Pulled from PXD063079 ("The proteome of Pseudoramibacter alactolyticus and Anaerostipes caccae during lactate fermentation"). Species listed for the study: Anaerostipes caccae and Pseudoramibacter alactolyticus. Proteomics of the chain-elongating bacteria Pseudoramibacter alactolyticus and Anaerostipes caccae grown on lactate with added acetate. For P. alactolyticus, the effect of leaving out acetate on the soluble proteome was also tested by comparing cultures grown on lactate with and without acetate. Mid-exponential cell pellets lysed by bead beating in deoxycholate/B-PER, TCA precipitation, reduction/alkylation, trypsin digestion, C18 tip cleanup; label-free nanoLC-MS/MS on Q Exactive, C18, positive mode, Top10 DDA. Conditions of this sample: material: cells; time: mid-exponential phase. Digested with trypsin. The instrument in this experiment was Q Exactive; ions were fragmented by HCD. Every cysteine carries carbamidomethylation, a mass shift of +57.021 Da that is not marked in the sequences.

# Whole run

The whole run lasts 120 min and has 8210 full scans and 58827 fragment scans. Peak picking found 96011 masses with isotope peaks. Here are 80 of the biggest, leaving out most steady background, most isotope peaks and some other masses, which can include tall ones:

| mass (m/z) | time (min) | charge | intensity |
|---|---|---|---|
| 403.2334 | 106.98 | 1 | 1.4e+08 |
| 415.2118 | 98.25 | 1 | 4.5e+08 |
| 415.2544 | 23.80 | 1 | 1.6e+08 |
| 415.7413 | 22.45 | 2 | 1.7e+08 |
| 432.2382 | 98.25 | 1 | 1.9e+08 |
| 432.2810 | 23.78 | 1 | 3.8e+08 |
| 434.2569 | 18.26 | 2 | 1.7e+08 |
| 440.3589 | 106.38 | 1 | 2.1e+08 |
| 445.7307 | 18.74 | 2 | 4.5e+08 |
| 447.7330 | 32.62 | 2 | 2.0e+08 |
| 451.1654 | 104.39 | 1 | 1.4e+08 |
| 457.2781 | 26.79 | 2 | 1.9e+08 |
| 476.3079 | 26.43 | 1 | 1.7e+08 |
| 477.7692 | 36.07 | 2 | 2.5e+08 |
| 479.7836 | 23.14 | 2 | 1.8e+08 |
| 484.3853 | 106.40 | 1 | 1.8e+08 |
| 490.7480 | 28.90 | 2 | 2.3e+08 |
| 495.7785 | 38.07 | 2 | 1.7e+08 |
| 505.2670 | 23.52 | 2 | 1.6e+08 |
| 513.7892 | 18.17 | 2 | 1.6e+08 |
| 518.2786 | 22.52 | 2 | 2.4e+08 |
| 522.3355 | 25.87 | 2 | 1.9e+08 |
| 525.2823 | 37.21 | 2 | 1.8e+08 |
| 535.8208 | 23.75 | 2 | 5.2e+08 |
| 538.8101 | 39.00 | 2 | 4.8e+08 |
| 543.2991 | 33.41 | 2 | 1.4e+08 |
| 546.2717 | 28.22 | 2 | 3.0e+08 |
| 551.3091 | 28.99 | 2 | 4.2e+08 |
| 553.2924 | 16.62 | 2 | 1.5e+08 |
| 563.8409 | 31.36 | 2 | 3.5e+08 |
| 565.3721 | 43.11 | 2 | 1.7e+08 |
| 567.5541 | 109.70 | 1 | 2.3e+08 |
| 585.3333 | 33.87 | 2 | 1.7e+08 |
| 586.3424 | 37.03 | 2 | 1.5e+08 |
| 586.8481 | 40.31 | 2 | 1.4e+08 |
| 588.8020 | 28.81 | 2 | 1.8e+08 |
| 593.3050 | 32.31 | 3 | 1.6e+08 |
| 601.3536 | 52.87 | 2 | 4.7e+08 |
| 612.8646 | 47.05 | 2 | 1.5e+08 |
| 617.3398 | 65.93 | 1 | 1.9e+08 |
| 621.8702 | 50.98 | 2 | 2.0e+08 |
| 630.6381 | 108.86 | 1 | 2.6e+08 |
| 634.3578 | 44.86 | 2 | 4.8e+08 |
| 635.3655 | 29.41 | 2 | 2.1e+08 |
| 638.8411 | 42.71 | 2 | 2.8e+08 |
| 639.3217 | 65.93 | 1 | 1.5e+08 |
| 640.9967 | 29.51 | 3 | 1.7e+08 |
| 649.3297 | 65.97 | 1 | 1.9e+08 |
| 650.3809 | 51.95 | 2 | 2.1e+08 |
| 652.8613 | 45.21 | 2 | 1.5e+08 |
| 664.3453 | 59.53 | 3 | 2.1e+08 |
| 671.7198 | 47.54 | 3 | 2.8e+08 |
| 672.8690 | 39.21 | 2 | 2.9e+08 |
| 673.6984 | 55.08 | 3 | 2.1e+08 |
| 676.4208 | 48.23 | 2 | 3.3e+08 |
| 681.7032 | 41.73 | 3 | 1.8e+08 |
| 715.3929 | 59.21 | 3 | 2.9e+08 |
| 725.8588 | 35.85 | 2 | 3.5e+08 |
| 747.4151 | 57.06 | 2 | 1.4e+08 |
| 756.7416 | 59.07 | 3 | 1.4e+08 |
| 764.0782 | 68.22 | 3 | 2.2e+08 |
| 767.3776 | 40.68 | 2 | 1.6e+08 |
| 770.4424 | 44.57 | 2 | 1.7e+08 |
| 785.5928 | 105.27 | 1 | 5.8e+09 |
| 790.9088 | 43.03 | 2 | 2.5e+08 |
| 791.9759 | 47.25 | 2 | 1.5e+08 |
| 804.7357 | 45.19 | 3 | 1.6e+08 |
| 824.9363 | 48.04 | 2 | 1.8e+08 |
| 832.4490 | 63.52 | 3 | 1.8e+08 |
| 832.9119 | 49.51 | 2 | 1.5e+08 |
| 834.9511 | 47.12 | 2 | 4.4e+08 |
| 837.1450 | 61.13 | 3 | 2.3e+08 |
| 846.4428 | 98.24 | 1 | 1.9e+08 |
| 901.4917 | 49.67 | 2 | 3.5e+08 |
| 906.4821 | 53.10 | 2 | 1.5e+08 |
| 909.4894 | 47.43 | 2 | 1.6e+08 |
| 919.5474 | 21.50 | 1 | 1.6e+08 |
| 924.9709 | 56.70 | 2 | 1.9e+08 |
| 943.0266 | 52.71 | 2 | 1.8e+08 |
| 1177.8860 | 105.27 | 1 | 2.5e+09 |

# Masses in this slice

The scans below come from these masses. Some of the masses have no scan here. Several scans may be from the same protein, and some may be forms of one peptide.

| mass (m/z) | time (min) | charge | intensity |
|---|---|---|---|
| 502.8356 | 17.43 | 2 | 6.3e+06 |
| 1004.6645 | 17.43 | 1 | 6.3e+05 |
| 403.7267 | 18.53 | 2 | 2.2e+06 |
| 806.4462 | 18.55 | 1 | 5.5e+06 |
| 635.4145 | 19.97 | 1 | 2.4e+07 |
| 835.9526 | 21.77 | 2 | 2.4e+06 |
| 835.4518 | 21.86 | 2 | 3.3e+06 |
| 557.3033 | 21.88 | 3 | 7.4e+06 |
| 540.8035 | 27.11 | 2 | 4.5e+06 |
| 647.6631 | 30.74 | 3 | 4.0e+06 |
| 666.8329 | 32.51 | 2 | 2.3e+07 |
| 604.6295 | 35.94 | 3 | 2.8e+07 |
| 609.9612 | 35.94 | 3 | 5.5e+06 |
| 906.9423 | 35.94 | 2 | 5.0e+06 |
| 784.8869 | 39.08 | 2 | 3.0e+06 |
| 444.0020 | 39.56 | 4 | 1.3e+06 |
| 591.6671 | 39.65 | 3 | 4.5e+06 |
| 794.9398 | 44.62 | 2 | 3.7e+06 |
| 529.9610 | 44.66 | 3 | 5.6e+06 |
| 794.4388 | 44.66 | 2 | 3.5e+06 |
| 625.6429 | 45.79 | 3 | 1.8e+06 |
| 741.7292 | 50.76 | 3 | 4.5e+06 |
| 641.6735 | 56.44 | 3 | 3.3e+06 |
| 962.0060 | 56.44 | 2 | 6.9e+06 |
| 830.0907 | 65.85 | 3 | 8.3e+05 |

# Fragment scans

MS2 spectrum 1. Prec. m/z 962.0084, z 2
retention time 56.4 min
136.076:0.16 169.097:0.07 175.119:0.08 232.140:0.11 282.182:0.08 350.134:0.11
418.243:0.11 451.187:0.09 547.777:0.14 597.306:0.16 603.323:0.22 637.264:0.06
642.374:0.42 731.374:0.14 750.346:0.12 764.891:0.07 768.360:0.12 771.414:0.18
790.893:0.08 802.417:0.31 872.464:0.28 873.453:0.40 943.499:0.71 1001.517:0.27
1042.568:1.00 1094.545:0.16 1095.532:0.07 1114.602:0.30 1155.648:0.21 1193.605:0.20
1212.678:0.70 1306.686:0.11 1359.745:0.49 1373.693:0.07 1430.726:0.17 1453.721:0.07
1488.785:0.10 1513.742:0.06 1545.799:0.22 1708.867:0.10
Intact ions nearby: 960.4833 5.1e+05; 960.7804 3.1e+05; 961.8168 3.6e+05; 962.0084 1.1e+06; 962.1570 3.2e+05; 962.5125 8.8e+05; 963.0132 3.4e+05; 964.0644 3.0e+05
Best match: ITYGEFGIVATEPAWIR (prob. 99%)
From: Large ribosomal subunit protein uL16 (rplP, B0MGU4, Anaerostipes caccae)
Identified fragments:
136.076:0.16 [imm. Y] 169.097:0.07 [internal PA] 175.119:0.08 [y(1)] 232.140:0.11 [unassigned] 282.182:0.08 [unassigned] 350.134:0.11 [internal YGE]
418.243:0.11 [unassigned] 451.187:0.09 [unassigned] 547.777:0.14 [unassigned] 597.306:0.16 [unassigned] 603.323:0.22 [unassigned] 637.264:0.06 [unassigned]
642.374:0.42 [y(5)] 731.374:0.14 [unassigned] 750.346:0.12 [b(7)-H2O] 764.891:0.07 [y(14)-NH3²⁺] 768.360:0.12 [b(7)] 771.414:0.18 [y(6)]
790.893:0.08 [unassigned] 802.417:0.31 [unassigned] 872.464:0.28 [y(7)] 873.453:0.40 [unassigned] 943.499:0.71 [y(8)] 1001.517:0.27 [unassigned]
1042.568:1.00 [y(9)] 1094.545:0.16 [unassigned] 1095.532:0.07 [unassigned] 1114.602:0.30 [unassigned] 1155.648:0.21 [y(10)] 1193.605:0.20 [unassigned]
1212.678:0.70 [y(11)] 1306.686:0.11 [unassigned] 1359.745:0.49 [y(12)] 1373.693:0.07 [unassigned] 1430.726:0.17 [unassigned] 1453.721:0.07 [unassigned]
1488.785:0.10 [y(13)] 1513.742:0.06 [unassigned] 1545.799:0.22 [y(14)] 1708.867:0.10 [y(15)]

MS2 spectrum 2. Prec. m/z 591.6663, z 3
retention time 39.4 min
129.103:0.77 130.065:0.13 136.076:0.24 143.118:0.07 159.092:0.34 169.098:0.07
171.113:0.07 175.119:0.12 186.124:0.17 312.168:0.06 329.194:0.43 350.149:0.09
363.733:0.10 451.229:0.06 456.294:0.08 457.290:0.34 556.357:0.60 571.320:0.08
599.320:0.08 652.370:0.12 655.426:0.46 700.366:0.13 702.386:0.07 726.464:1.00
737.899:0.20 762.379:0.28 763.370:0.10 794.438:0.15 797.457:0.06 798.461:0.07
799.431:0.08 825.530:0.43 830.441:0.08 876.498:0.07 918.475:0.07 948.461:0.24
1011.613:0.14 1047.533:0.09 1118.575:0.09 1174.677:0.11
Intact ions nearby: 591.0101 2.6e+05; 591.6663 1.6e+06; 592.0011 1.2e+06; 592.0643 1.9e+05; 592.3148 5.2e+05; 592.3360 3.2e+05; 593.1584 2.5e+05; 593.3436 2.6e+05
Best match: GKGNLEYWVAVVKPGR (prob. 99%)
From: Large ribosomal subunit protein uL16 (rplP, B0MGU4, Anaerostipes caccae)
Identified fragments:
129.103:0.77 [unassigned] 130.065:0.13 [unassigned] 136.076:0.24 [imm. Y] 143.118:0.07 [internal VA-CO] 159.092:0.34 [imm. W] 169.098:0.07 [b(2)-NH3]
171.113:0.07 [internal VA] 175.119:0.12 [y(1)] 186.124:0.17 [b(2)] 312.168:0.06 [y(3)-NH3] 329.194:0.43 [y(3)] 350.149:0.09 [internal YW]
363.733:0.10 [y(7)²⁺] 451.229:0.06 [unassigned] 456.294:0.08 [unassigned] 457.290:0.34 [y(4)] 556.357:0.60 [y(5)] 571.320:0.08 [a(6)]
599.320:0.08 [b(6)] 652.370:0.12 [y(11)²⁺] 655.426:0.46 [y(6)] 700.366:0.13 [unassigned] 702.386:0.07 [unassigned] 726.464:1.00 [y(7)]
737.899:0.20 [unassigned] 762.379:0.28 [b(7)] 763.370:0.10 [unassigned] 794.438:0.15 [y(14)²⁺] 797.457:0.06 [unassigned] 798.461:0.07 [unassigned]
799.431:0.08 [unassigned] 825.530:0.43 [y(8)] 830.441:0.08 [unassigned] 876.498:0.07 [unassigned] 918.475:0.07 [unassigned] 948.461:0.24 [b(8)]
1011.613:0.14 [y(9)] 1047.533:0.09 [b(9)] 1118.575:0.09 [b(10)] 1174.677:0.11 [y(10)]

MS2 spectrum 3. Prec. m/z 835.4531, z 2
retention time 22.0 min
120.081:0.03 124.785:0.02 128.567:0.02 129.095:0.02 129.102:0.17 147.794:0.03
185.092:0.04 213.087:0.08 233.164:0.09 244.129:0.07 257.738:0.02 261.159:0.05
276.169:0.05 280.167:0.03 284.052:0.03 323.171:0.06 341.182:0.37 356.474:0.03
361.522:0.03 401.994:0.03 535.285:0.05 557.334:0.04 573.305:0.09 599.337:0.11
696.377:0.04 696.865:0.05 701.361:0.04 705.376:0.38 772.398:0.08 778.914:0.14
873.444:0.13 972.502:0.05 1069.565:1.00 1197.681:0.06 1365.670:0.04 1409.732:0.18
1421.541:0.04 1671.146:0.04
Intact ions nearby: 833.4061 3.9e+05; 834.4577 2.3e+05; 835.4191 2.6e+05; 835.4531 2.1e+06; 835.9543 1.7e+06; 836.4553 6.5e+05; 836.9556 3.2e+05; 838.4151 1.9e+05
Best match: IFPDKPVTAQPAETR (prob. 99%)
From: Large ribosomal subunit protein uL16 (rplP, B0MGU4, Anaerostipes caccae)
Identified fragments:
120.081:0.03 [imm. F] 124.785:0.02 [unassigned] 128.567:0.02 [unassigned] 129.095:0.02 [unassigned] 129.102:0.17 [unassigned] 147.794:0.03 [unassigned]
185.092:0.04 [internal PD-CO] 213.087:0.08 [internal PD] 233.164:0.09 [a(2)] 244.129:0.07 [internal DK] 257.738:0.02 [unassigned] 261.159:0.05 [b(2)]
276.169:0.05 [y(2)] 280.167:0.03 [unassigned] 284.052:0.03 [unassigned] 323.171:0.06 [unassigned] 341.182:0.37 [internal PDK] 356.474:0.03 [unassigned]
361.522:0.03 [unassigned] 401.994:0.03 [unassigned] 535.285:0.05 [y(10)²⁺] 557.334:0.04 [unassigned] 573.305:0.09 [y(5)] 599.337:0.11 [y(11)²⁺]
696.377:0.04 [y(13)-H2O²⁺] 696.865:0.05 [y(13)-NH3²⁺] 701.361:0.04 [y(6)] 705.376:0.38 [y(13)²⁺] 772.398:0.08 [y(7)] 778.914:0.14 [y(14)²⁺]
873.444:0.13 [y(8)] 972.502:0.05 [y(9)] 1069.565:1.00 [y(10)] 1197.681:0.06 [y(11)] 1365.670:0.04 [unassigned] 1409.732:0.18 [y(13)]
1421.541:0.04 [unassigned] 1671.146:0.04 [unassigned]

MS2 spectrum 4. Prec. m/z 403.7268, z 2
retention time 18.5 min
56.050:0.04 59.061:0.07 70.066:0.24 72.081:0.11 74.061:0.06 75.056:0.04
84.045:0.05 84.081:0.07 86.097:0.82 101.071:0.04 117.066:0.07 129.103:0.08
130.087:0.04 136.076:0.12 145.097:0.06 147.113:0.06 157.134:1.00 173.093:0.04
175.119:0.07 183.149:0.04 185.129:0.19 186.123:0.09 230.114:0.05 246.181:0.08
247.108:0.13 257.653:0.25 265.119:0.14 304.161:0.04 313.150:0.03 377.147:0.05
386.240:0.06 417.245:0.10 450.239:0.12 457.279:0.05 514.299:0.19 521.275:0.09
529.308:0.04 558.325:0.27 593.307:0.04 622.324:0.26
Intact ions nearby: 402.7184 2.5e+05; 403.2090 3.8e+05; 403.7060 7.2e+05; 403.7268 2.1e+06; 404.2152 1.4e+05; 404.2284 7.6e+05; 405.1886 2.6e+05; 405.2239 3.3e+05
Best match: AITAGM[Oxidation]VK (prob. 99%)
From: Elongation factor Ts (tsf, B0MDL8, Anaerostipes caccae)
Identified fragments:
56.050:0.04 [unassigned] 59.061:0.07 [unassigned] 70.066:0.24 [unassigned] 72.081:0.11 [imm. V] 74.061:0.06 [imm. T] 75.056:0.04 [unassigned]
84.045:0.05 [unassigned] 84.081:0.07 [imm. K-NH3] 86.097:0.82 [imm. L/I] 101.071:0.04 [unassigned] 117.066:0.07 [unassigned] 129.103:0.08 [y(1)-H2O]
130.087:0.04 [y(1)-NH3] 136.076:0.12 [unassigned] 145.097:0.06 [internal TA-CO] 147.113:0.06 [y(1)] 157.134:1.00 [a(2)] 173.093:0.04 [internal TA]
175.119:0.07 [unassigned] 183.149:0.04 [unassigned] 185.129:0.19 [b(2)] 186.123:0.09 [unassigned] 230.114:0.05 [internal TAG] 246.181:0.08 [y(2)]
247.108:0.13 [unassigned] 257.653:0.25 [unassigned] 265.119:0.14 [unassigned] 304.161:0.04 [unassigned] 313.150:0.03 [unassigned] 377.147:0.05 [internal TAGM[Oxidation]]
386.240:0.06 [y(4)-CH4SO] 417.245:0.10 [unassigned] 450.239:0.12 [y(4)] 457.279:0.05 [y(5)-CH4SO] 514.299:0.19 [unassigned] 521.275:0.09 [y(5)]
529.308:0.04 [unassigned] 558.325:0.27 [y(6)-CH4SO] 593.307:0.04 [unassigned] 622.324:0.26 [y(6)]

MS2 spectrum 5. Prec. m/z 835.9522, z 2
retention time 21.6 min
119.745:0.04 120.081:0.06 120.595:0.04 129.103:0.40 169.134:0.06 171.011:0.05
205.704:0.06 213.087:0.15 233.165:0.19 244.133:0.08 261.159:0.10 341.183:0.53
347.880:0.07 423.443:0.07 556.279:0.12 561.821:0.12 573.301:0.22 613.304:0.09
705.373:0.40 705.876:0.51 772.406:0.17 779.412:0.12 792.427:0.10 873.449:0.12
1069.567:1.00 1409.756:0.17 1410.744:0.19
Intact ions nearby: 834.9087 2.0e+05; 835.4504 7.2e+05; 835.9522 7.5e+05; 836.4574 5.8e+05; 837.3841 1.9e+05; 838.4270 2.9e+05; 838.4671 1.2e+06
Best match: IFPDKPVTAQPAETR via the M+1 peak (prob. 90%)
From: Large ribosomal subunit protein uL16 (rplP, B0MGU4, Anaerostipes caccae)
Identified fragments:
119.745:0.04 [unassigned] 120.081:0.06 [imm. F] 120.595:0.04 [unassigned] 129.103:0.40 [unassigned] 169.134:0.06 [unassigned] 171.011:0.05 [unassigned]
205.704:0.06 [unassigned] 213.087:0.15 [internal PD] 233.165:0.19 [a(2)] 244.133:0.08 [internal DK] 261.159:0.10 [b(2)] 341.183:0.53 [internal PDK]
347.880:0.07 [unassigned] 423.443:0.07 [unassigned] 556.279:0.12 [y(5)-NH3] 561.821:0.12 [unassigned] 573.301:0.22 [y(5)] 613.304:0.09 [unassigned]
705.373:0.40 [y(13)²⁺] 705.876:0.51 [y(13)²⁺ 13C] 772.406:0.17 [y(7)] 779.412:0.12 [unassigned] 792.427:0.10 [unassigned] 873.449:0.12 [y(8)]
1069.567:1.00 [y(10)] 1409.756:0.17 [y(13)] 1410.744:0.19 [unassigned]

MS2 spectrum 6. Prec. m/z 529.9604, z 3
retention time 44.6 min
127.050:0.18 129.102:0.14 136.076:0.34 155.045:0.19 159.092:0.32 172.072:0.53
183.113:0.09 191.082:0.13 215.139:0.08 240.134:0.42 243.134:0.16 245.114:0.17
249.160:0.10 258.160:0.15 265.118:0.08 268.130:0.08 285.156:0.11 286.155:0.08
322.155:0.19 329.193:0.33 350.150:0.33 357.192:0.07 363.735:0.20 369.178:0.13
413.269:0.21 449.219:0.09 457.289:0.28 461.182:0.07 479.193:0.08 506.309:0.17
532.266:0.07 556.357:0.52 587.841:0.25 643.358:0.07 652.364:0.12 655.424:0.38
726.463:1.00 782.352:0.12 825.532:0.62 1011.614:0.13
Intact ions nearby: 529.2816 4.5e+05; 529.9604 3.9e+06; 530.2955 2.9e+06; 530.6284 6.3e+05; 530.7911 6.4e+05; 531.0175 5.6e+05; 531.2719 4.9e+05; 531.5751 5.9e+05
Compared with scan 2, the neutral mass is about 185.12 Da lighter. Shared peaks include scan 2's y(4), y(5), y(6), y(7), y(7)²⁺, y(8), y(9) and y(11)²⁺.
Best match: GNLEYWVAVVKPGR (prob. 99%)
From: Large ribosomal subunit protein uL16 (rplP, B0MGU4, Anaerostipes caccae)
Identified fragments:
127.050:0.18 [unassigned] 129.102:0.14 [unassigned] 136.076:0.34 [imm. Y] 155.045:0.19 [b(2)-NH3] 159.092:0.32 [imm. W] 172.072:0.53 [b(2)]
183.113:0.09 [unassigned] 191.082:0.13 [unassigned] 215.139:0.08 [internal LE-CO] 240.134:0.42 [unassigned] 243.134:0.16 [internal LE] 245.114:0.17 [unassigned]
249.160:0.10 [unassigned] 258.160:0.15 [internal WV-CO] 265.118:0.08 [unassigned] 268.130:0.08 [b(3)-NH3] 285.156:0.11 [b(3)] 286.155:0.08 [internal WV]
322.155:0.19 [internal YW-CO] 329.193:0.33 [y(3)] 350.150:0.33 [internal YW] 357.192:0.07 [internal WVA] 363.735:0.20 [y(7)²⁺] 369.178:0.13 [unassigned]
413.269:0.21 [y(8)²⁺] 449.219:0.09 [internal YWV] 457.289:0.28 [y(4)] 461.182:0.07 [internal EYW-H2O] 479.193:0.08 [internal EYW] 506.309:0.17 [y(9)²⁺]
532.266:0.07 [unassigned] 556.357:0.52 [y(5)] 587.841:0.25 [y(10)²⁺] 643.358:0.07 [y(11)-H2O²⁺] 652.364:0.12 [y(11)²⁺] 655.424:0.38 [y(6)]
726.463:1.00 [y(7)] 782.352:0.12 [unassigned] 825.532:0.62 [y(8)] 1011.614:0.13 [y(9)]

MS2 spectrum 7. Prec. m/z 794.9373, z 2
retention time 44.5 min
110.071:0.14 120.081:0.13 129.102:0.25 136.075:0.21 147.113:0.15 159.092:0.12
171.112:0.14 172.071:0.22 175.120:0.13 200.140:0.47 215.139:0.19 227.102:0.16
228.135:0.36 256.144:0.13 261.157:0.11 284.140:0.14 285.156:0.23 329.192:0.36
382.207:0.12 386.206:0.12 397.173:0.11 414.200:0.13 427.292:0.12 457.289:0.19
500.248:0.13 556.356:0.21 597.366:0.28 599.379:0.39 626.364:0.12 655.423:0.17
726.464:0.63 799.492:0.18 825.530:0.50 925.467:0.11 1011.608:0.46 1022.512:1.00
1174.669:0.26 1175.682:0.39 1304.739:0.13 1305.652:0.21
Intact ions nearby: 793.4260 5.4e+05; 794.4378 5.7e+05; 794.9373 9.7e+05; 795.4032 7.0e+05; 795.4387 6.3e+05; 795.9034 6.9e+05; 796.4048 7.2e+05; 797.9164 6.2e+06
Best match: GNLEYWVAVVKPGR via the M+1 peak (prob. 99%)
From: Large ribosomal subunit protein uL16 (rplP, B0MGU4, Anaerostipes caccae)
Identified fragments:
110.071:0.14 [unassigned] 120.081:0.13 [unassigned] 129.102:0.25 [unassigned] 136.075:0.21 [imm. Y] 147.113:0.15 [unassigned] 159.092:0.12 [imm. W]
171.112:0.14 [internal VA] 172.071:0.22 [b(2)] 175.120:0.13 [y(1)] 200.140:0.47 [internal NL-CO] 215.139:0.19 [unassigned] 227.102:0.16 [unassigned]
228.135:0.36 [internal NL] 256.144:0.13 [unassigned] 261.157:0.11 [unassigned] 284.140:0.14 [unassigned] 285.156:0.23 [b(3)] 329.192:0.36 [y(3)]
382.207:0.12 [unassigned] 386.206:0.12 [a(4)] 397.173:0.11 [b(4)-NH3] 414.200:0.13 [b(4)] 427.292:0.12 [unassigned] 457.289:0.19 [y(4)]
500.248:0.13 [unassigned] 556.356:0.21 [y(5)] 597.366:0.28 [unassigned] 599.379:0.39 [unassigned] 626.364:0.12 [unassigned] 655.423:0.17 [y(6)]
726.464:0.63 [y(7)] 799.492:0.18 [unassigned] 825.530:0.50 [y(8)] 925.467:0.11 [unassigned] 1011.608:0.46 [y(9)] 1022.512:1.00 [unassigned]
1174.669:0.26 [y(10)] 1175.682:0.39 [y(10) 13C] 1304.739:0.13 [unassigned] 1305.652:0.21 [unassigned]

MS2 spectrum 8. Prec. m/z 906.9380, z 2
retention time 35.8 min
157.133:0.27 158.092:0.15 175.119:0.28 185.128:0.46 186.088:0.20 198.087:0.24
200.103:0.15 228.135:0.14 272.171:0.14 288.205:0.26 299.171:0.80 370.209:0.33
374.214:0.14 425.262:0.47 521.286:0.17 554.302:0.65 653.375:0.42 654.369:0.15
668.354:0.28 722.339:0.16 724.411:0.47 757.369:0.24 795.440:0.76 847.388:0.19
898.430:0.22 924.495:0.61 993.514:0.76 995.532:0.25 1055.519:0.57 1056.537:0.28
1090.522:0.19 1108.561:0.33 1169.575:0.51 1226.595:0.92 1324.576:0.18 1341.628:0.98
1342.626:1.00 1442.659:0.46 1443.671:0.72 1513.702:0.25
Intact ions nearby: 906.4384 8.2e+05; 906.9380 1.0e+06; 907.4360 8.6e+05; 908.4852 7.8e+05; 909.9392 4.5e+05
Best match: ALNATDGNMEAAVEHLR via the M+1 peak (prob. 99%)
From: Elongation factor Ts (tsf, B0MDL8, Anaerostipes caccae)
Identified fragments:
157.133:0.27 [a(2)] 158.092:0.15 [y(1)-NH3] 175.119:0.28 [y(1)] 185.128:0.46 [b(2)] 186.088:0.20 [internal NA] 198.087:0.24 [unassigned]
200.103:0.15 [unassigned] 228.135:0.14 [internal LN] 272.171:0.14 [unassigned] 288.205:0.26 [y(2)] 299.171:0.80 [b(3)] 370.209:0.33 [b(4)]
374.214:0.14 [unassigned] 425.262:0.47 [y(3)] 521.286:0.17 [unassigned] 554.302:0.65 [y(4)] 653.375:0.42 [y(5)] 654.369:0.15 [unassigned]
668.354:0.28 [unassigned] 722.339:0.16 [unassigned] 724.411:0.47 [y(6)] 757.369:0.24 [y(14)²⁺] 795.440:0.76 [y(7)] 847.388:0.19 [unassigned]
898.430:0.22 [unassigned] 924.495:0.61 [y(8)] 993.514:0.76 [unassigned] 995.532:0.25 [unassigned] 1055.519:0.57 [y(9)] 1056.537:0.28 [unassigned]
1090.522:0.19 [unassigned] 1108.561:0.33 [unassigned] 1169.575:0.51 [y(10)] 1226.595:0.92 [y(11)] 1324.576:0.18 [y(12)-NH3] 1341.628:0.98 [y(12)]
1342.626:1.00 [y(12) 13C] 1442.659:0.46 [y(13)] 1443.671:0.72 [y(13) 13C] 1513.702:0.25 [y(14)]

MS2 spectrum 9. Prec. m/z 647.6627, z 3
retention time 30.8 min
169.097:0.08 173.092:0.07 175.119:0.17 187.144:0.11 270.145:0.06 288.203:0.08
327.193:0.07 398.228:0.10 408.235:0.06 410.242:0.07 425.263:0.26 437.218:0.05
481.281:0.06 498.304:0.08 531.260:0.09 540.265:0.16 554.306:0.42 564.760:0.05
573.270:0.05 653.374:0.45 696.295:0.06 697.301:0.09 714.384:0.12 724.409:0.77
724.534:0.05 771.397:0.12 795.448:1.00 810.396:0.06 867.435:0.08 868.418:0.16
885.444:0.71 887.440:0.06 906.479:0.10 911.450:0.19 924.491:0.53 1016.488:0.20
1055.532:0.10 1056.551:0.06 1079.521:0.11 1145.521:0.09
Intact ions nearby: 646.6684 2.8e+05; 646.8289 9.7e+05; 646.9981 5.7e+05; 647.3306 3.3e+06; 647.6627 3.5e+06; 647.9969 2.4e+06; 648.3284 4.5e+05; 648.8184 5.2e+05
Best match: KALNATDGNMEAAVEHLR via the M+1 peak (prob. 99%)
From: Elongation factor Ts (tsf, B0MDL8, Anaerostipes caccae)
Identified fragments:
169.097:0.08 [unassigned] 173.092:0.07 [internal AT] 175.119:0.17 [y(1)] 187.144:0.11 [unassigned] 270.145:0.06 [unassigned] 288.203:0.08 [y(2)]
327.193:0.07 [y(5)²⁺] 398.228:0.10 [y(7)²⁺] 408.235:0.06 [y(3)-NH3] 410.242:0.07 [b(4)-NH3] 425.263:0.26 [y(3)] 437.218:0.05 [internal AVEH]
481.281:0.06 [b(5)-NH3] 498.304:0.08 [b(5)] 531.260:0.09 [unassigned] 540.265:0.16 [unassigned] 554.306:0.42 [y(4)] 564.760:0.05 [b(11)-NH3²⁺]
573.270:0.05 [b(11)²⁺] 653.374:0.45 [y(5)] 696.295:0.06 [unassigned] 697.301:0.09 [unassigned] 714.384:0.12 [b(7)] 724.409:0.77 [y(6)]
724.534:0.05 [unassigned] 771.397:0.12 [b(8)] 795.448:1.00 [y(7)] 810.396:0.06 [unassigned] 867.435:0.08 [b(9)-H2O] 868.418:0.16 [b(9)-NH3]
885.444:0.71 [b(9)] 887.440:0.06 [unassigned] 906.479:0.10 [y(8)-H2O] 911.450:0.19 [unassigned] 924.491:0.53 [y(8)] 1016.488:0.20 [b(10)]
1055.532:0.10 [y(9)] 1056.551:0.06 [unassigned] 1079.521:0.11 [unassigned] 1145.521:0.09 [b(11)]

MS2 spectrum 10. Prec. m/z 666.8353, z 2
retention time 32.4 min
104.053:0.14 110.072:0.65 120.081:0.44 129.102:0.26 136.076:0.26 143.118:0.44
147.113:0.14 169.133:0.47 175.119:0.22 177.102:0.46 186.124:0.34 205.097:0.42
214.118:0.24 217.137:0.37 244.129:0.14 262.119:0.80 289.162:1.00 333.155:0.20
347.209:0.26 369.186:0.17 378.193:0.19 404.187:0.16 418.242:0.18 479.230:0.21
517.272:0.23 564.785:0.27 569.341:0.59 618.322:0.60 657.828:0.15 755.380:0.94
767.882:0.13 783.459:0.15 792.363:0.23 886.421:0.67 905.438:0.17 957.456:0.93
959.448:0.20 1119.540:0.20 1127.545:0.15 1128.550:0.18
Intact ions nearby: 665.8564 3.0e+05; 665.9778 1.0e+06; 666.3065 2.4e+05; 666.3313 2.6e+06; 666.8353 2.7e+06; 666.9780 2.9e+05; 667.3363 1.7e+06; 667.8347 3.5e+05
Best match: GFGIAMHTLDGGR via the M+1 peak (prob. 90%)
From: Acyl-CoA dehydrogenase, C-terminal domain protein (ANACAC_00253, B0M9N1, Anaerostipes caccae)
Identified fragments:
104.053:0.14 [imm. M] 110.072:0.65 [imm. H] 120.081:0.44 [imm. F] 129.102:0.26 [unassigned] 136.076:0.26 [unassigned] 143.118:0.44 [unassigned]
147.113:0.14 [unassigned] 169.133:0.47 [unassigned] 175.119:0.22 [y(1)] 177.102:0.46 [a(2)] 186.124:0.34 [unassigned] 205.097:0.42 [b(2)]
214.118:0.24 [unassigned] 217.137:0.37 [unassigned] 244.129:0.14 [unassigned] 262.119:0.80 [b(3)] 289.162:1.00 [y(3)] 333.155:0.20 [unassigned]
347.209:0.26 [unassigned] 369.186:0.17 [y(7)-H2O²⁺] 378.193:0.19 [y(7)²⁺] 404.187:0.16 [y(4)] 418.242:0.18 [unassigned] 479.230:0.21 [y(9)²⁺]
517.272:0.23 [y(5)] 564.785:0.27 [unassigned] 569.341:0.59 [unassigned] 618.322:0.60 [y(6)] 657.828:0.15 [unassigned] 755.380:0.94 [y(7)]
767.882:0.13 [unassigned] 783.459:0.15 [unassigned] 792.363:0.23 [unassigned] 886.421:0.67 [y(8)] 905.438:0.17 [unassigned] 957.456:0.93 [y(9)]
959.448:0.20 [unassigned] 1119.540:0.20 [unassigned] 1127.545:0.15 [unassigned] 1128.550:0.18 [unassigned]

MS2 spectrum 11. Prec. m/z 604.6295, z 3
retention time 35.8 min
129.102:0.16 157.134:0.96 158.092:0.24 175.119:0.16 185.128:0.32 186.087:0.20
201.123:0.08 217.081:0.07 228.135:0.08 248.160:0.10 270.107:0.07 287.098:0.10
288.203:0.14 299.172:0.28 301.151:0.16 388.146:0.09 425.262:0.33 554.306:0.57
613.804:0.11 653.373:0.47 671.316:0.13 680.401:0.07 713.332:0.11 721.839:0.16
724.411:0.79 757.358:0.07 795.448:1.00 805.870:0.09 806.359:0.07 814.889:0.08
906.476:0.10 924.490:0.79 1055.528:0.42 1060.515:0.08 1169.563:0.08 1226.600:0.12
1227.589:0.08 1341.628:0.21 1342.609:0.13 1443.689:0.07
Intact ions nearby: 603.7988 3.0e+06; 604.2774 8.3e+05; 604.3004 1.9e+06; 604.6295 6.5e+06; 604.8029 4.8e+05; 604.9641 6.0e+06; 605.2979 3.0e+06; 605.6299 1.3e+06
Best match: ALNATDGNMEAAVEHLR (prob. 99%)
From: Elongation factor Ts (tsf, B0MDL8, Anaerostipes caccae)
Identified fragments:
129.102:0.16 [unassigned] 157.134:0.96 [a(2)] 158.092:0.24 [y(1)-NH3] 175.119:0.16 [y(1)] 185.128:0.32 [b(2)] 186.087:0.20 [internal NA]
201.123:0.08 [unassigned] 217.081:0.07 [internal TD] 228.135:0.08 [internal LN] 248.160:0.10 [unassigned] 270.107:0.07 [unassigned] 287.098:0.10 [internal DGN]
288.203:0.14 [y(2)] 299.172:0.28 [b(3)] 301.151:0.16 [unassigned] 388.146:0.09 [internal TDGN] 425.262:0.33 [y(3)] 554.306:0.57 [y(4)]
613.804:0.11 [y(11)²⁺] 653.373:0.47 [y(5)] 671.316:0.13 [y(12)²⁺] 680.401:0.07 [unassigned] 713.332:0.11 [y(13)-NH3²⁺] 721.839:0.16 [y(13)²⁺]
724.411:0.79 [y(6)] 757.358:0.07 [unassigned] 795.448:1.00 [y(7)] 805.870:0.09 [y(15)-NH3²⁺] 806.359:0.07 [unassigned] 814.889:0.08 [unassigned]
906.476:0.10 [y(8)-H2O] 924.490:0.79 [y(8)] 1055.528:0.42 [y(9)] 1060.515:0.08 [unassigned] 1169.563:0.08 [y(10)] 1226.600:0.12 [y(11)]
1227.589:0.08 [unassigned] 1341.628:0.21 [y(12)] 1342.609:0.13 [unassigned] 1443.689:0.07 [unassigned]

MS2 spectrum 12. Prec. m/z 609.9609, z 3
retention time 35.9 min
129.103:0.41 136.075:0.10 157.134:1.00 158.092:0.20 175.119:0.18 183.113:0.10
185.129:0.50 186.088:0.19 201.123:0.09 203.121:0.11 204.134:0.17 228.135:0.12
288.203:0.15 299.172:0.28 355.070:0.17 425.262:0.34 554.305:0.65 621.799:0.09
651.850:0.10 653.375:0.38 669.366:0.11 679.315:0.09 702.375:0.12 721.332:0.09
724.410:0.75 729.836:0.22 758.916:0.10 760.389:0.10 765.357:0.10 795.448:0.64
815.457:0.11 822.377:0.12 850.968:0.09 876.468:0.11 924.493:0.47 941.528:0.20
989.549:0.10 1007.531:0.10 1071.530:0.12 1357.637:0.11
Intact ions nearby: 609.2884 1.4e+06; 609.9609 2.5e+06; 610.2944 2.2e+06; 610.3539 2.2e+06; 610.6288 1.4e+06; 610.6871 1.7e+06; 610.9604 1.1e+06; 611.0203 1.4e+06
Against scan 11, the neutral mass is about 15.99 Da heavier. The peaks in common include that scan's y(1), y(2), y(3), y(4), y(5), y(6), y(7) and y(8). Moved by the same mass, divided by the ion's charge: scan 11's y(9) to 1071.530, y(11)²⁺ to 621.799, y(12)²⁺ to 679.315, y(13)²⁺ to 729.836.
Best match: ALNATDGNM[Oxidation]EAAVEHLR (prob. 99%)
From: Elongation factor Ts (tsf, B0MDL8, Anaerostipes caccae)
Identified fragments:
129.103:0.41 [unassigned] 136.075:0.10 [unassigned] 157.134:1.00 [a(2)] 158.092:0.20 [y(1)-NH3] 175.119:0.18 [y(1)] 183.113:0.10 [unassigned]
185.129:0.50 [b(2)] 186.088:0.19 [internal NA] 201.123:0.09 [unassigned] 203.121:0.11 [unassigned] 204.134:0.17 [unassigned] 228.135:0.12 [internal LN]
288.203:0.15 [y(2)] 299.172:0.28 [b(3)] 355.070:0.17 [unassigned] 425.262:0.34 [y(3)] 554.305:0.65 [y(4)] 621.799:0.09 [y(11)²⁺]
651.850:0.10 [unassigned] 653.375:0.38 [y(5)] 669.366:0.11 [unassigned] 679.315:0.09 [y(12)²⁺] 702.375:0.12 [unassigned] 721.332:0.09 [y(13)-NH3²⁺]
724.410:0.75 [y(6)] 729.836:0.22 [y(13)²⁺] 758.916:0.10 [unassigned] 760.389:0.10 [unassigned] 765.357:0.10 [y(14)²⁺] 795.448:0.64 [y(7)]
815.457:0.11 [unassigned] 822.377:0.12 [y(15)²⁺] 850.968:0.09 [unassigned] 876.468:0.11 [unassigned] 924.493:0.47 [y(8)] 941.528:0.20 [unassigned]
989.549:0.10 [unassigned] 1007.531:0.10 [y(9)-CH4SO] 1071.530:0.12 [y(9)] 1357.637:0.11 [unassigned]

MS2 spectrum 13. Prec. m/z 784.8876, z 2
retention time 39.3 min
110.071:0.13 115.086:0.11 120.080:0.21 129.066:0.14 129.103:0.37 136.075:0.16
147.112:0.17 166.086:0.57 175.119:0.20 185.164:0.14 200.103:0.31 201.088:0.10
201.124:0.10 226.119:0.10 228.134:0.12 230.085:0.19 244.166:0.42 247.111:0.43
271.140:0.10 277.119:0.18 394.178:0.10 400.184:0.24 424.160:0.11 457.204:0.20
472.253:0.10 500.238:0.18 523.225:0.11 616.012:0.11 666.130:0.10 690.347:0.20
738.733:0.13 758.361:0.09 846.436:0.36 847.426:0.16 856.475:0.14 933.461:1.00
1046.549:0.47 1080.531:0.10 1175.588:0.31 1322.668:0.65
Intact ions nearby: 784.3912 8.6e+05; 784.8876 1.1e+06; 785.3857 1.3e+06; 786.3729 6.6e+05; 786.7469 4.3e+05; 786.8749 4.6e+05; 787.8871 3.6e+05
Best match: VM[Oxidation]FEISGVSEEVAR (prob. 99%)
From: Large ribosomal subunit protein uL16 (rplP, B0MGU4, Anaerostipes caccae)
Identified fragments:
110.071:0.13 [unassigned] 115.086:0.11 [unassigned] 120.080:0.21 [imm. F] 129.066:0.14 [unassigned] 129.103:0.37 [unassigned] 136.075:0.16 [unassigned]
147.112:0.17 [unassigned] 166.086:0.57 [unassigned] 175.119:0.20 [y(1)] 185.164:0.14 [unassigned] 200.103:0.31 [unassigned] 201.088:0.10 [unassigned]
201.124:0.10 [internal IS] 226.119:0.10 [unassigned] 228.134:0.12 [unassigned] 230.085:0.19 [unassigned] 244.166:0.42 [unassigned] 247.111:0.43 [b(2)]
271.140:0.10 [unassigned] 277.119:0.18 [internal FE] 394.178:0.10 [b(3)] 400.184:0.24 [unassigned] 424.160:0.11 [unassigned] 457.204:0.20 [unassigned]
472.253:0.10 [unassigned] 500.238:0.18 [unassigned] 523.225:0.11 [b(4)] 616.012:0.11 [unassigned] 666.130:0.10 [unassigned] 690.347:0.20 [y(6)]
738.733:0.13 [unassigned] 758.361:0.09 [unassigned] 846.436:0.36 [y(8)] 847.426:0.16 [unassigned] 856.475:0.14 [unassigned] 933.461:1.00 [y(9)]
1046.549:0.47 [y(10)] 1080.531:0.10 [unassigned] 1175.588:0.31 [y(11)] 1322.668:0.65 [y(12)]

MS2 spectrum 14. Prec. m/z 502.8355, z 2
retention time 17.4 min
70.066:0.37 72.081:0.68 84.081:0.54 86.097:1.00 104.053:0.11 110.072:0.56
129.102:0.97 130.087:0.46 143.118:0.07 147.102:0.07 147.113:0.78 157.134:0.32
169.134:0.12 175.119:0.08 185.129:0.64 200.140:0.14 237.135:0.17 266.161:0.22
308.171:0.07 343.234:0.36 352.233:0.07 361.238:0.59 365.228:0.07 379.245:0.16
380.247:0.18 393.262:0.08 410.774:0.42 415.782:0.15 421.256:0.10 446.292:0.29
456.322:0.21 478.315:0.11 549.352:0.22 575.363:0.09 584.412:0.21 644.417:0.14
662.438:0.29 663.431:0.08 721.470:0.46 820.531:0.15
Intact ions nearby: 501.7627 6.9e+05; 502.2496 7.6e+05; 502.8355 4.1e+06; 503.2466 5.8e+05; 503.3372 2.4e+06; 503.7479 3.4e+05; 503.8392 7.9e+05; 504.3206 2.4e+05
Best match: LAVHKLPVK (prob. 99%)
From: Large ribosomal subunit protein uL16 (rplP, B0MGU4, Anaerostipes caccae)
Identified fragments:
70.066:0.37 [imm. P] 72.081:0.68 [imm. V] 84.081:0.54 [imm. K-NH3] 86.097:1.00 [imm. L/I] 104.053:0.11 [unassigned] 110.072:0.56 [imm. H]
129.102:0.97 [y(1)-H2O] 130.087:0.46 [y(1)-NH3] 143.118:0.07 [unassigned] 147.102:0.07 [unassigned] 147.113:0.78 [y(1)] 157.134:0.32 [a(2)]
169.134:0.12 [unassigned] 175.119:0.08 [unassigned] 185.129:0.64 [b(2)] 200.140:0.14 [unassigned] 237.135:0.17 [internal VH] 266.161:0.22 [internal HK]
308.171:0.07 [internal AVH] 343.234:0.36 [y(3)] 352.233:0.07 [unassigned] 361.238:0.59 [y(6)²⁺] 365.228:0.07 [internal VHK] 379.245:0.16 [internal HKL]
380.247:0.18 [b(7)²⁺] 393.262:0.08 [a(4)] 410.774:0.42 [y(7)²⁺] 415.782:0.15 [unassigned] 421.256:0.10 [b(4)] 446.292:0.29 [y(8)²⁺]
456.322:0.21 [y(4)] 478.315:0.11 [internal VHKL] 549.352:0.22 [b(5)] 575.363:0.09 [unassigned] 584.412:0.21 [y(5)] 644.417:0.14 [b(6)-H2O]
662.438:0.29 [b(6)] 663.431:0.08 [unassigned] 721.470:0.46 [y(6)] 820.531:0.15 [y(7)]

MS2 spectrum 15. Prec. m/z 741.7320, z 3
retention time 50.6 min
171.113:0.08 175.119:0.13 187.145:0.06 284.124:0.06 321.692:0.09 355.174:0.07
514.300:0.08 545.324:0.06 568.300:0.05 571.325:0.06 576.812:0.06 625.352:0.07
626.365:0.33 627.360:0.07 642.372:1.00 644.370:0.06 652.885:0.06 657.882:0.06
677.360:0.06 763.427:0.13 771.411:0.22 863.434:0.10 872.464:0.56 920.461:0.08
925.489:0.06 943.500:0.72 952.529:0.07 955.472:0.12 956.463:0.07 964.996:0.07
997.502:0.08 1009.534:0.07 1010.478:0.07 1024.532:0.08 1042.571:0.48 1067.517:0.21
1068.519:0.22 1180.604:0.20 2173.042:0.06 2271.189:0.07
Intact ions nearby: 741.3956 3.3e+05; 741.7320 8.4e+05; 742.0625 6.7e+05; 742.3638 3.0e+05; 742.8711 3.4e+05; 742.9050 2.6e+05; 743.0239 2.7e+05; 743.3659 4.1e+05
Best match: GNKITYGEFGIVATEPAWIR via the M+1 peak (prob. 99%)
From: Large ribosomal subunit protein uL16 (rplP, B0MGU4, Anaerostipes caccae)
Identified fragments:
171.113:0.08 [internal GI] 175.119:0.13 [y(1)] 187.145:0.06 [unassigned] 284.124:0.06 [unassigned] 321.692:0.09 [y(5)²⁺] 355.174:0.07 [unassigned]
514.300:0.08 [b(5)] 545.324:0.06 [y(4)] 568.300:0.05 [unassigned] 571.325:0.06 [unassigned] 576.812:0.06 [unassigned] 625.352:0.07 [y(5)-NH3]
626.365:0.33 [unassigned] 627.360:0.07 [unassigned] 642.372:1.00 [y(5)] 644.370:0.06 [unassigned] 652.885:0.06 [unassigned] 657.882:0.06 [unassigned]
677.360:0.06 [b(6)] 763.427:0.13 [unassigned] 771.411:0.22 [y(6)] 863.434:0.10 [b(8)] 872.464:0.56 [y(7)] 920.461:0.08 [unassigned]
925.489:0.06 [y(8)-H2O] 943.500:0.72 [y(8)] 952.529:0.07 [unassigned] 955.472:0.12 [unassigned] 956.463:0.07 [unassigned] 964.996:0.07 [unassigned]
997.502:0.08 [unassigned] 1009.534:0.07 [unassigned] 1010.478:0.07 [unassigned] 1024.532:0.08 [b(19)²⁺] 1042.571:0.48 [y(9)] 1067.517:0.21 [b(10)]
1068.519:0.22 [b(10) 13C] 1180.604:0.20 [b(11)] 2173.042:0.06 [unassigned] 2271.189:0.07 [unassigned]

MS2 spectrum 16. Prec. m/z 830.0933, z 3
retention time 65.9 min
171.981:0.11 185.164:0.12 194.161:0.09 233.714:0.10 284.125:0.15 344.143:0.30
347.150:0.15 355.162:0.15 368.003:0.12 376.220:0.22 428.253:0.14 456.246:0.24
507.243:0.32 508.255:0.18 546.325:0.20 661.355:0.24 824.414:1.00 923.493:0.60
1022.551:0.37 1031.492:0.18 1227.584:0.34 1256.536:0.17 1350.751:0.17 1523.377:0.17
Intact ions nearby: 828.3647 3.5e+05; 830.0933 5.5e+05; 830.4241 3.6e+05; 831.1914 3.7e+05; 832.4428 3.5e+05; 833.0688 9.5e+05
Best match: AGVDIISQAEGADPAAVVYDAVSAAK (prob. 90%)
From: Signal recognition particle receptor FtsY (ftsY, B0M9W4, Anaerostipes caccae)
Identified fragments:
171.981:0.11 [unassigned] 185.164:0.12 [unassigned] 194.161:0.09 [unassigned] 233.714:0.10 [unassigned] 284.125:0.15 [internal ADP] 344.143:0.30 [unassigned]
347.150:0.15 [unassigned] 355.162:0.15 [internal ADPA] 368.003:0.12 [unassigned] 376.220:0.22 [y(4)] 428.253:0.14 [a(5)] 456.246:0.24 [b(5)]
507.243:0.32 [unassigned] 508.255:0.18 [unassigned] 546.325:0.20 [y(6)] 661.355:0.24 [y(7)] 824.414:1.00 [y(8)] 923.493:0.60 [y(9)]
1022.551:0.37 [y(10)] 1031.492:0.18 [unassigned] 1227.584:0.34 [b(13)] 1256.536:0.17 [unassigned] 1350.751:0.17 [unassigned] 1523.377:0.17 [unassigned]

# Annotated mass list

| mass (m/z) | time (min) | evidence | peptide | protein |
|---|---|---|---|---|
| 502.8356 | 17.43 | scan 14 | LAVHKLPVK | rplP |
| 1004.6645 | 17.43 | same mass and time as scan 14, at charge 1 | LAVHKLPVK | rplP |
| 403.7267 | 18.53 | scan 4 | AITAGM[Oxidation]VK | tsf |
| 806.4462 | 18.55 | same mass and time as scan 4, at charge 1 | AITAGM[Oxidation]VK | tsf |
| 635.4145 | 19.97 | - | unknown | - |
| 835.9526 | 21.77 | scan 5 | IFPDKPVTAQPAETR via the M+1 peak | rplP |
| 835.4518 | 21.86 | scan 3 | IFPDKPVTAQPAETR | rplP |
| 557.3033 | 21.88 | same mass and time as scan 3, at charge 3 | IFPDKPVTAQPAETR | rplP |
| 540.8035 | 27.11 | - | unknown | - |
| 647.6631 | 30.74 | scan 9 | KALNATDGNMEAAVEHLR via the M+1 peak | tsf |
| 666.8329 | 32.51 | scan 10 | GFGIAMHTLDGGR via the M+1 peak | Acyl-CoA dehydrogenase, C-terminal domain protein (B0M9N1) |
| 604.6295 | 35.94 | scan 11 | ALNATDGNMEAAVEHLR | tsf |
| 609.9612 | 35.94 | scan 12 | ALNATDGNM[Oxidation]EAAVEHLR | tsf |
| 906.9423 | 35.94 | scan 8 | ALNATDGNMEAAVEHLR via the M+1 peak | tsf |
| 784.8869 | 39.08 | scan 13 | VM[Oxidation]FEISGVSEEVAR | rplP |
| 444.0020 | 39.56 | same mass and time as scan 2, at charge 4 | GKGNLEYWVAVVKPGR | rplP |
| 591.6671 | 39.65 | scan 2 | GKGNLEYWVAVVKPGR | rplP |
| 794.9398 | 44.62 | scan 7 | GNLEYWVAVVKPGR via the M+1 peak | rplP |
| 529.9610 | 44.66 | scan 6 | GNLEYWVAVVKPGR | rplP |
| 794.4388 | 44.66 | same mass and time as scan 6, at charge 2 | GNLEYWVAVVKPGR | rplP |
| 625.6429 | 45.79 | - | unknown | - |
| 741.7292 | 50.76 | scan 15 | GNKITYGEFGIVATEPAWIR via the M+1 peak | rplP |
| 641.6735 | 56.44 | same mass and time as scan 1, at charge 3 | ITYGEFGIVATEPAWIR | rplP |
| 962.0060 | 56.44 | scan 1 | ITYGEFGIVATEPAWIR | rplP |
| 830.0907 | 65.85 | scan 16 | AGVDIISQAEGADPAAVVYDAVSAAK | ftsY |

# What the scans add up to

- Scans 1, 2, 3, 5, 6, 7, 13, 14 and 15: 7 peptides of Large ribosomal subunit protein uL16 (rplP, B0MGU4, Anaerostipes caccae). These scans cover residues 24-43, 68-82, 86-115 and 120-128 of its 145 residues.
- Scans 4, 8, 9, 11 and 12: 3 peptides of Elongation factor Ts (tsf, B0MDL8, Anaerostipes caccae). These scans cover residues 2-9 and 24-41 of its 310 residues.